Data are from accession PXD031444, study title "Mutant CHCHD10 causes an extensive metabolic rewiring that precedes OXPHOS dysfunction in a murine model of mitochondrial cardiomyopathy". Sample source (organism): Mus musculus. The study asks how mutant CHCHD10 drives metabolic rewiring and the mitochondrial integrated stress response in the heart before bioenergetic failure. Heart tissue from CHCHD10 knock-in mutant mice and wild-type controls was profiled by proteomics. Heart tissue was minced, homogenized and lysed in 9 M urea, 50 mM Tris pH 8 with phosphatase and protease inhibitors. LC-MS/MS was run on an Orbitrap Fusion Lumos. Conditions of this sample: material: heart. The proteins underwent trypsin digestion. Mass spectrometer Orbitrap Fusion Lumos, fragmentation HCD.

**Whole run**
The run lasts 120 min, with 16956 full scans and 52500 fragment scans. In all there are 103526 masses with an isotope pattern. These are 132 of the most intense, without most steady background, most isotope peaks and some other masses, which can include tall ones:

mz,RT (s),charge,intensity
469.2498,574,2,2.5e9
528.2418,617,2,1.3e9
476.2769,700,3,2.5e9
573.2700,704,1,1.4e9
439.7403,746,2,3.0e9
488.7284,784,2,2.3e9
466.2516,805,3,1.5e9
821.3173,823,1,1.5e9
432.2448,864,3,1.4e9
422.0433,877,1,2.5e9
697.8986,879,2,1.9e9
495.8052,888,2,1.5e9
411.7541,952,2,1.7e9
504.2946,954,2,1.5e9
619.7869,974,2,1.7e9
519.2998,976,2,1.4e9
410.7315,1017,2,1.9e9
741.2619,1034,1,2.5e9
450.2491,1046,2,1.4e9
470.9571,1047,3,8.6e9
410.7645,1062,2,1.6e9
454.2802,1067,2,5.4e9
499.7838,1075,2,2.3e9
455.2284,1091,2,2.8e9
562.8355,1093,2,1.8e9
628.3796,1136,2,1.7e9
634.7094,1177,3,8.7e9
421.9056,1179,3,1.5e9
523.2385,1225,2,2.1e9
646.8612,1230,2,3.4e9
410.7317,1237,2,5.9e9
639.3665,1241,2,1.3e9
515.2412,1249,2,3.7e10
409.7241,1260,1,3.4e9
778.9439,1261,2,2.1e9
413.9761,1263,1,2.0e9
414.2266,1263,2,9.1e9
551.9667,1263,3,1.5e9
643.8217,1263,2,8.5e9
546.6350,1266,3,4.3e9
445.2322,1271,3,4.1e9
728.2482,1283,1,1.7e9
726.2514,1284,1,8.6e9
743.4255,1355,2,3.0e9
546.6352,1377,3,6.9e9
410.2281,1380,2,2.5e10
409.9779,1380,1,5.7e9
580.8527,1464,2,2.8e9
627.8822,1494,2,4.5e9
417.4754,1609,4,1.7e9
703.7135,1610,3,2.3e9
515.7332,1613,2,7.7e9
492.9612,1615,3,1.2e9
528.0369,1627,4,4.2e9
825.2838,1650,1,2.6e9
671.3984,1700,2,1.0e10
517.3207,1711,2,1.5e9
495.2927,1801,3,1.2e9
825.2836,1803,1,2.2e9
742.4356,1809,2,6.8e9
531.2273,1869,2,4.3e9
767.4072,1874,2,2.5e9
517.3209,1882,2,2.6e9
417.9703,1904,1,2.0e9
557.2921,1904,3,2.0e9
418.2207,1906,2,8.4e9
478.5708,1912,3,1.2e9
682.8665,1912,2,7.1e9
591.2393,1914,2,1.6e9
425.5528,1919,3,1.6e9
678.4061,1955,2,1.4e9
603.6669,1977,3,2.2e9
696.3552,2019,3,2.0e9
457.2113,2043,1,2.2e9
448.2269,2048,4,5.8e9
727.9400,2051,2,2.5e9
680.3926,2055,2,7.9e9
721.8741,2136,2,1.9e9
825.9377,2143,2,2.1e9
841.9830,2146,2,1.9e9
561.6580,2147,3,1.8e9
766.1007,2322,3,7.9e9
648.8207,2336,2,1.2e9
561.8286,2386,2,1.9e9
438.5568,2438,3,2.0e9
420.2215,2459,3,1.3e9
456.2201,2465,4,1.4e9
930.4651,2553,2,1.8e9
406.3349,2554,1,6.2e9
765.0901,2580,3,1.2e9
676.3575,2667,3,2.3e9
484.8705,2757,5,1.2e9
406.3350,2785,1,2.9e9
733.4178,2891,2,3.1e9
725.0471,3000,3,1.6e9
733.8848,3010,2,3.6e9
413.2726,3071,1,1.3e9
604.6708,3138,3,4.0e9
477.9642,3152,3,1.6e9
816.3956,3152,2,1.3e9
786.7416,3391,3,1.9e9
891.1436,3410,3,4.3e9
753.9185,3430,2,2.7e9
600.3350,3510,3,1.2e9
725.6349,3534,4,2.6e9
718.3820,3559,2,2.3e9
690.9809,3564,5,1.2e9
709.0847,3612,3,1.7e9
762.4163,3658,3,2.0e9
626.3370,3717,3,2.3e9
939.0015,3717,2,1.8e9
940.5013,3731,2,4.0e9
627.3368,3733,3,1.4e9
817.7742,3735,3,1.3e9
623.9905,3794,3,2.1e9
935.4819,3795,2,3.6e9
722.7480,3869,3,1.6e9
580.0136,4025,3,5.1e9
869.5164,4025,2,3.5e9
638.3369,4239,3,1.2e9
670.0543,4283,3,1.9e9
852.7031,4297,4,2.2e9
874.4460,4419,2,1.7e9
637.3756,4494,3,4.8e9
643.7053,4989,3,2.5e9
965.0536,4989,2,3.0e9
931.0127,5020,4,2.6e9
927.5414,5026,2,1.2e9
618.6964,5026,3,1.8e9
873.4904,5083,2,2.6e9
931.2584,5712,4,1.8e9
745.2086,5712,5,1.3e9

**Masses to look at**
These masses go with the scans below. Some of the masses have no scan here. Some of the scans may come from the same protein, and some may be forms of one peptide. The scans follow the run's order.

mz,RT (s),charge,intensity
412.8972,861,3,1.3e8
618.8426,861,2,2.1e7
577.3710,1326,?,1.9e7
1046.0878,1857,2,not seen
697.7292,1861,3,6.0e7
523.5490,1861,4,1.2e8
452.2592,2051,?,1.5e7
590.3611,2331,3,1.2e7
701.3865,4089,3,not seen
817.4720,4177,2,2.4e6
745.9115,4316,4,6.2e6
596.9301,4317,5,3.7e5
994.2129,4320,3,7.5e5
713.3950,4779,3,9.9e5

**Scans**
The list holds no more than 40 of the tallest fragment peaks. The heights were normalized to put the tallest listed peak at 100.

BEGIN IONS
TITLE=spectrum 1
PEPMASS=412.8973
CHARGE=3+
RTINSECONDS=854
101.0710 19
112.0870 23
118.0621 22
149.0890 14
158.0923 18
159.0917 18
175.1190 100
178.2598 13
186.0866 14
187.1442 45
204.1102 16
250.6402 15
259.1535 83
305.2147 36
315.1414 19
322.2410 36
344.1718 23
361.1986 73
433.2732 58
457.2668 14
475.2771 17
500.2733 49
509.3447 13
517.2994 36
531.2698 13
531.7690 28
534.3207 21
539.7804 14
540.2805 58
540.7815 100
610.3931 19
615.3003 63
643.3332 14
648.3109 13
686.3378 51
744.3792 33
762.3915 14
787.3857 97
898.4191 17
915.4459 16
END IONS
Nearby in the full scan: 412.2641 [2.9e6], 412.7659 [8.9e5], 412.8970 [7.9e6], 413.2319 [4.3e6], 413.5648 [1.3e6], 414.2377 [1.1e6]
Candidates:
1. [TMTpro]-QTADRWR (very high, 99%)
Source protein: Heat shock protein beta-1 (Hspb1, P14602)
Peaks accounted for:
- imm(Q), 101.0710
- imm(R-NH3), 112.0870
- y1-NH3, 158.0923
- imm(W), 159.0917
- y1, 175.1190
- y3-NH3++, 250.6402
- y3++, 259.1535
- whole tag, 305.2147
- y2-NH3, 344.1718
- y2, 361.1986
- b1, 433.2732
- y3-NH3, 500.2733
- y3, 517.2994
- b2, 534.3207
- y4-NH3, 615.3003
- y5-NH3, 686.3378
- y6-NH3, 787.3857

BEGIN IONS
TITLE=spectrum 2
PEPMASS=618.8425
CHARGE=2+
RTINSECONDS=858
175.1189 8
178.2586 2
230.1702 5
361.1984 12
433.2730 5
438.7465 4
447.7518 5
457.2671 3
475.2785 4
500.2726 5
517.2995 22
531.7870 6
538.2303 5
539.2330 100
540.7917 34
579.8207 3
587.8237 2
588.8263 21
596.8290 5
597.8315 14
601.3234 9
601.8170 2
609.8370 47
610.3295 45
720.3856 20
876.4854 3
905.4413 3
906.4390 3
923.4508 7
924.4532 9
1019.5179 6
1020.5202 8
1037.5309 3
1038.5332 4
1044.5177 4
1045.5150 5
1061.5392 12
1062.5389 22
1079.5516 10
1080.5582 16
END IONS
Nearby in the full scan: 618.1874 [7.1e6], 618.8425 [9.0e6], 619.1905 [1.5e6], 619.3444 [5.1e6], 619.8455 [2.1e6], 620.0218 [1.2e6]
Same neutral mass as scan 1, in a different charge state and at about the same time. Shared peaks include scan 1's b1, y1, y2 and y3.
Candidates:
1. [TMTpro]-QTADRWR (high, 95%)
Source protein: Heat shock protein beta-1 (Hspb1, P14602)
Peaks accounted for:
- y1, 175.1189
- y2, 361.1984
- b1, 433.2730
- b5++, 438.7465
- y3-NH3, 500.2726
- y3, 517.2995
- b6++, 531.7870
- precursor-H2O++, 609.8370
- precursor-NH3++, 610.3295
- b4, 720.3856
- b5, 876.4854

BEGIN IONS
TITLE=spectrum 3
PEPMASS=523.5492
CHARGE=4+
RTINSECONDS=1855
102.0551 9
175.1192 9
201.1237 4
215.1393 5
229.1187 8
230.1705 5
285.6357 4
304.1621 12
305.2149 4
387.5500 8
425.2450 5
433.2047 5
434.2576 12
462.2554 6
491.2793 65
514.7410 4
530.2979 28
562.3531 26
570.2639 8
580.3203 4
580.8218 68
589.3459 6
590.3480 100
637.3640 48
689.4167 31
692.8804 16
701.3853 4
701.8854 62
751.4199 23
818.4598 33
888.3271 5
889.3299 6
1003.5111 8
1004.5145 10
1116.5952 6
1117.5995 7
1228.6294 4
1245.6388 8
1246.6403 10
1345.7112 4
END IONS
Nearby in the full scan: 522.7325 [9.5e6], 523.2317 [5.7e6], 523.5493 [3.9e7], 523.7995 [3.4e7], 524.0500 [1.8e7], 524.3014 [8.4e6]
Candidates:
1. [TMTpro]-EGVVEITGK[TMTpro]HEER (very high, 99%)
Source protein: Heat shock protein beta-1 (Hspb1, P14602)
Peaks accounted for:
- imm(E), 102.0551
- y1, 175.1192
- int VE-CO, 201.1237
- int IT, 215.1393
- int VE, 229.1187
- y4++, 285.6357
- y2, 304.1621
- whole tag, 305.2149
- y7+++, 387.5500
- y8+++, 425.2450
- y3, 433.2047
- b1, 434.2576
- b2, 491.2793
- y6++, 530.2979
- a3, 562.3531
- y4, 570.2639
- y7++, 580.8218
- b3, 590.3480
- y8++, 637.3640
- b4, 689.4167
- y9-H2O++, 692.8804
- y9++, 701.8854
- y10++, 751.4199
- b5, 818.4598

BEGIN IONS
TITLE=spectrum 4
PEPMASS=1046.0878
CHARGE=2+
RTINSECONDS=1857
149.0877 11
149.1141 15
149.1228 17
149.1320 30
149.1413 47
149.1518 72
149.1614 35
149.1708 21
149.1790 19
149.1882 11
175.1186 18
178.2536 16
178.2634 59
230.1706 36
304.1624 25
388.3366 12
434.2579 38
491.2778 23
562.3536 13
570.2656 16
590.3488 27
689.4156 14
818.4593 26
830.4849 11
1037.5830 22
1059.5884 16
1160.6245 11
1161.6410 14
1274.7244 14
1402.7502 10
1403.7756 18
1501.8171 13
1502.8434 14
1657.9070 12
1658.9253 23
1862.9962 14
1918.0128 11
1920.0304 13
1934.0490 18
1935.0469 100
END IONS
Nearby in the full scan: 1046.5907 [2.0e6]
Same neutral mass as scan 3, at another charge and at about the same time. Shared peaks include that scan's b1, b2, b3, b4, b5, y1, y2 and y4.
Candidates:
1. [TMTpro]-EGVVEITGK[TMTpro]HEER (very high, 99%)
Source protein: Heat shock protein beta-1 (Hspb1, P14602)
Peaks accounted for:
- y1, 175.1186
- y2, 304.1624
- b1, 434.2579
- b2, 491.2778
- a3, 562.3536
- y4, 570.2656
- b3, 590.3488
- b4, 689.4156
- b5, 818.4593
- precursor-NH3++, 1037.5830
- y6, 1059.5884
- y7, 1160.6245
- y9, 1402.7502
- y10, 1501.8171
- y12, 1657.9070

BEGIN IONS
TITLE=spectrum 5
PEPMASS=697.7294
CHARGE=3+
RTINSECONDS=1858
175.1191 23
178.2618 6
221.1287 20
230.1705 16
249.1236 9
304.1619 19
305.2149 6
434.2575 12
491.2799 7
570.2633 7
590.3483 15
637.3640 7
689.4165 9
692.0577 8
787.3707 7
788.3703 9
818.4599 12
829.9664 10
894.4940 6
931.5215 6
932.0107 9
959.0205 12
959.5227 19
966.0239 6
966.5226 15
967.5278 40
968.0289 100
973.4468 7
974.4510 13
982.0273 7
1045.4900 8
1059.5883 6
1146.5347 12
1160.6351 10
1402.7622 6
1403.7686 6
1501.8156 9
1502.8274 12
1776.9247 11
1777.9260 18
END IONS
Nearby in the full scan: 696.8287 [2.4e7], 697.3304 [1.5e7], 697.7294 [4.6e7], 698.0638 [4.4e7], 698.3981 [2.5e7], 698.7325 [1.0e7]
Same neutral mass as scan 3, in a different charge state and at about the same time. Shared peaks include that scan's b2, b3, b4, b5, y1, y2, y4 and y8++.
Candidates:
1. [TMTpro]-EGVVEITGK[TMTpro]HEER (very high, 99%)
Source protein: Heat shock protein beta-1 (Hspb1, P14602)
Peaks accounted for:
- y1, 175.1191
- y2, 304.1619
- whole tag, 305.2149
- b1, 434.2575
- b2, 491.2799
- y4, 570.2633
- b3, 590.3483
- y8++, 637.3640
- b4, 689.4165
- precursor-NH3+++, 692.0577
- b5, 818.4599
- y6, 1059.5883
- y7, 1160.6351
- y9, 1402.7622
- y9 isotope, 1403.7686

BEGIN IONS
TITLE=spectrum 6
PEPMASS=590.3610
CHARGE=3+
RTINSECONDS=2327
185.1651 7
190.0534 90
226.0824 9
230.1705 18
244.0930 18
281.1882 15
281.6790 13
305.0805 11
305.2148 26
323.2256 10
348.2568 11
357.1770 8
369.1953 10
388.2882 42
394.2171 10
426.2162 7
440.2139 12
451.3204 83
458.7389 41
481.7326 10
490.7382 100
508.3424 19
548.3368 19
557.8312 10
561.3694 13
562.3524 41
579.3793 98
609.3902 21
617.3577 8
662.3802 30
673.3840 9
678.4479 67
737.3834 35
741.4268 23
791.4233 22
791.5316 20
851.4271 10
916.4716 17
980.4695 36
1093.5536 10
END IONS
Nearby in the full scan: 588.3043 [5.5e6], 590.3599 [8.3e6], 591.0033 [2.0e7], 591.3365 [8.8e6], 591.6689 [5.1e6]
Candidates:
1. TK[TMTpro]EGVVEITGK[TMTpro] (low, 40%)
2. [TMTpro]-SLGRQRTSQK[TMTpro] (very low, 15%)
Source protein: Heat shock protein beta-1 (Hspb1, P14602), if the peptide is right
Peaks accounted for under the best match:
- whole tag, 305.2148
- y1, 451.3204
- y2, 508.3424
- y3, 609.3902

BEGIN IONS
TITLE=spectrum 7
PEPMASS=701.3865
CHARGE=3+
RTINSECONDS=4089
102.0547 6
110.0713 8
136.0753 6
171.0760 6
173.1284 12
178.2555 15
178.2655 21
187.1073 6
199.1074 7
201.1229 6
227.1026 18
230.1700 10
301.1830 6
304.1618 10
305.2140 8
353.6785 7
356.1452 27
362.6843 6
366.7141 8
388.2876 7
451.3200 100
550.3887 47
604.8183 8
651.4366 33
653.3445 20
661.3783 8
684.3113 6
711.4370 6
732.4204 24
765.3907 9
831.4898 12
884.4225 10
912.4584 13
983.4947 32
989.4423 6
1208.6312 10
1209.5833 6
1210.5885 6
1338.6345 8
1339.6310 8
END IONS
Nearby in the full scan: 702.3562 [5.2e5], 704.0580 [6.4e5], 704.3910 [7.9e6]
Candidates:
1. VSLDVNHFAPEELTVK[TMTpro] (very high, 99%)
Source protein: Heat shock protein beta-1 (Hspb1, P14602)
Peaks accounted for:
- imm(E), 102.0547
- imm(H), 110.0713
- int SL-CO, 173.1284
- b2, 187.1073
- int PE-CO, 199.1074
- int SL, 201.1229
- int PE, 227.1026
- whole tag, 305.2140
- int PEE, 356.1452
- y1, 451.3200
- y2, 550.3887
- y3, 651.4366
- b7, 765.3907
- b8, 912.4584
- b9, 983.4947
- b11, 1209.5833
- b11 isotope, 1210.5885
- b12, 1338.6345
- b12 isotope, 1339.6310

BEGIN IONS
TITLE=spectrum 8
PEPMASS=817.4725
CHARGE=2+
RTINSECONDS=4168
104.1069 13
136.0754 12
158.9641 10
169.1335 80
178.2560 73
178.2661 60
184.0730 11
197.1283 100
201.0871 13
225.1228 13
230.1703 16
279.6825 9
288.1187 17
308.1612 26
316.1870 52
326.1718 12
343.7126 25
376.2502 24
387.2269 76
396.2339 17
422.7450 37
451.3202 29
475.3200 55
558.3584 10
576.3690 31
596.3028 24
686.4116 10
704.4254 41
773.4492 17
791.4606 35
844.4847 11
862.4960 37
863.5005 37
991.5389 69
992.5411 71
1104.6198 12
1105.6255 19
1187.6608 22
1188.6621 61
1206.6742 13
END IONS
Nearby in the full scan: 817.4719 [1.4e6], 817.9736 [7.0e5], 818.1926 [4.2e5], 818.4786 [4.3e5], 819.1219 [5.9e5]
Candidates:
1. [TMTpro]-AVTQSAEITIPVT (very high, 99%)
Source protein: Heat shock protein beta-1 (Hspb1, P14602)
Peaks accounted for:
- int SAE, 288.1187
- y3, 316.1870
- b1, 376.2502
- b2, 475.3200
- b3-H2O, 558.3584
- b3, 576.3690
- b4-H2O, 686.4116
- b4, 704.4254
- b5-H2O, 773.4492
- b5, 791.4606
- b6-H2O, 844.4847
- b6, 862.4960
- b6 isotope, 863.5005
- b7, 991.5389
- b7 isotope, 992.5411
- b8, 1104.6198
- b9-H2O, 1187.6608

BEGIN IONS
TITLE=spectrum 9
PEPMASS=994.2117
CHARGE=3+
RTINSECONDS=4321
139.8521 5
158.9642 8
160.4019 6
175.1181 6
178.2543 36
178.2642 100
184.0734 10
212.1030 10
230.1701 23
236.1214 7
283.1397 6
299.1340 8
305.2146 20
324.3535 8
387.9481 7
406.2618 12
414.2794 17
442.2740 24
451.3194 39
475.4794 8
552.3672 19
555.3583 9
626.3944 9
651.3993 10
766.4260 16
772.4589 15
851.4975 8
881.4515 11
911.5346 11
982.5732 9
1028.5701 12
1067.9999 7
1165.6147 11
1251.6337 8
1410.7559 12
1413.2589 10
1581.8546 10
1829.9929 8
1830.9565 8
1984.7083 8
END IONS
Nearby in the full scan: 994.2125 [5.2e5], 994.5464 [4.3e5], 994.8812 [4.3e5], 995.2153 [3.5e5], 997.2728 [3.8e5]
Candidates:
1. [TMTpro]-HLAGEVAK[TMTpro]EWQELDDAEK[TMTpro] (very high, 99%)
Source protein: 26S proteasome non-ATPase regulatory subunit 2 (Psmd2, Q8VDM4)
Peaks accounted for:
- whole tag, 305.2146
- a1, 414.2794
- b1, 442.2740
- y1, 451.3194
- b2, 555.3583
- b3, 626.3944
- y3, 651.3993
- y4, 766.4260
- b9++, 772.4589
- y5, 881.4515
- b6, 911.5346
- b7, 982.5732
- b15++, 1165.6147
- y8, 1251.6337

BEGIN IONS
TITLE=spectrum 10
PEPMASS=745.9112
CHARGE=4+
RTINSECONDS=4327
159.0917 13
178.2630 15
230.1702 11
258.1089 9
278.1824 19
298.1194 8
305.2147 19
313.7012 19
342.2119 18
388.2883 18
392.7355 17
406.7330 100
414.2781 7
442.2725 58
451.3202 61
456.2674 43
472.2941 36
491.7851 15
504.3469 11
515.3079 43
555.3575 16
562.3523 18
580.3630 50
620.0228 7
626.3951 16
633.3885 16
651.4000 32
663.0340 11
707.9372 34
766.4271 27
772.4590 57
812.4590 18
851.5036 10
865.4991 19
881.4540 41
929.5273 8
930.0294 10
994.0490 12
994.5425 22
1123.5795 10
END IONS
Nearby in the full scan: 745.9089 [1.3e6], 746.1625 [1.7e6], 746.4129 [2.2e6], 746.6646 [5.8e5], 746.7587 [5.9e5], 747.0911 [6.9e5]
Same neutral mass as scan 9, at another charge and at about the same time. The peaks in common include that scan's b1, b2, b3, b9++, y1, y3, y4 and y5.
Candidates:
1. [TMTpro]-HLAGEVAK[TMTpro]EWQELDDAEK[TMTpro] (very high, 99%)
Source protein: 26S proteasome non-ATPase regulatory subunit 2 (Psmd2, Q8VDM4)
Peaks accounted for:
- imm(W), 159.0917
- int QE, 258.1089
- b2++, 278.1824
- whole tag, 305.2147
- b3++, 313.7012
- b4++, 342.2119
- b5++, 406.7330
- a1, 414.2781
- b1, 442.2725
- y1, 451.3202
- b6++, 456.2674
- b8+++, 472.2941
- b7++, 491.7851
- int AK[TMTpro], 504.3469
- b9+++, 515.3079
- b2, 555.3575
- y2-H2O, 562.3523
- y2, 580.3630
- b11+++, 620.0228
- b3, 626.3951
- y3-H2O, 633.3885
- y3, 651.4000
- b12+++, 663.0340
- b8++, 707.9372
- y4, 766.4271
- b9++, 772.4590
- b5, 812.4590
- b10++, 865.4991
- y5, 881.4540
- b11++, 929.5273
- b11++ isotope, 930.0294
- b12++, 994.0490
- y6, 994.5425
- y7, 1123.5795

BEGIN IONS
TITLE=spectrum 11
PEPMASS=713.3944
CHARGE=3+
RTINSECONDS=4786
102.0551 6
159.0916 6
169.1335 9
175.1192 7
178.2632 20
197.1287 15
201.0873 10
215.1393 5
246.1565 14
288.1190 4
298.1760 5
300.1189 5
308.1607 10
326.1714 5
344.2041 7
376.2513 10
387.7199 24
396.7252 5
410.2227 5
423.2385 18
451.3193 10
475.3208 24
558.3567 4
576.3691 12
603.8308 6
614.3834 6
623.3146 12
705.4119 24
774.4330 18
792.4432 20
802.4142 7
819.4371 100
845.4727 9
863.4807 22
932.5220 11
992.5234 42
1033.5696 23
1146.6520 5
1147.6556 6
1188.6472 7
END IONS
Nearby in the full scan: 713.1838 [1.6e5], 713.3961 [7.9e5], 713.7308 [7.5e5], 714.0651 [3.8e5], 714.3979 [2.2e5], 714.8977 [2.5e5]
Relative to scan 8, this peptide measures about 504.23 Da heavier. Shared peaks include that scan's b1, b2 and b3.
Candidates:
1. [TMTpro]-AVTQ[Deamidated]SAEITIPVTFEAR (very high, 99%)
Source protein: Heat shock protein beta-1 (Hspb1, P14602)
Peaks accounted for:
- imm(E), 102.0551
- int PV-CO, 169.1335
- y1, 175.1192
- int PV, 197.1287
- int AE, 201.0873
- int IT, 215.1393
- y2, 246.1565
- int Q[Deamidated]SA, 288.1190
- int PVT, 298.1760
- b1, 376.2513
- y7++, 410.2227
- b2, 475.3208
- b3-H2O, 558.3567
- b3, 576.3691
- y5, 623.3146
- b4, 705.4119
- b5-H2O, 774.4330
- b5, 792.4432
- y7-NH3, 802.4142
- y7, 819.4371
- b6-H2O, 845.4727
- b6, 863.4807
- y8, 932.5220
- b7, 992.5234
- y9, 1033.5696
- y10, 1146.6520
- y10 isotope, 1147.6556
- b9-H2O, 1188.6472

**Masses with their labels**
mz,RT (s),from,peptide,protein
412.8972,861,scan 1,[TMTpro]-QTADRWR,Hspb1
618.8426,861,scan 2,[TMTpro]-QTADRWR,Hspb1
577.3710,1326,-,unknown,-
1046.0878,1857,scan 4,[TMTpro]-EGVVEITGK[TMTpro]HEER,Hspb1
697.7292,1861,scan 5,[TMTpro]-EGVVEITGK[TMTpro]HEER,Hspb1
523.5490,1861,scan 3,[TMTpro]-EGVVEITGK[TMTpro]HEER,Hspb1
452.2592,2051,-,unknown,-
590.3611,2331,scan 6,TK[TMTpro]EGVVEITGK[TMTpro] (only a guess),"Hspb1, if the peptide is right"
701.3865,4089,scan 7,VSLDVNHFAPEELTVK[TMTpro],Hspb1
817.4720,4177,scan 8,[TMTpro]-AVTQSAEITIPVT,Hspb1
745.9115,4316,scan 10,[TMTpro]-HLAGEVAK[TMTpro]EWQELDDAEK[TMTpro],Psmd2
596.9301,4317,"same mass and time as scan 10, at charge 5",[TMTpro]-HLAGEVAK[TMTpro]EWQELDDAEK[TMTpro],Psmd2
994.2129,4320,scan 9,[TMTpro]-HLAGEVAK[TMTpro]EWQELDDAEK[TMTpro],Psmd2
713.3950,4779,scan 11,[TMTpro]-AVTQ[Deamidated]SAEITIPVTFEAR,Hspb1

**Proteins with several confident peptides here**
- Scans 1, 2, 3, 4, 5, 7, 8 and 11: 5 peptides of Heat shock protein beta-1 (Hspb1, P14602). These scans cover residues 94-116, 119-131 and 176-192 of its 209 residues. Scan 6 may belong here too.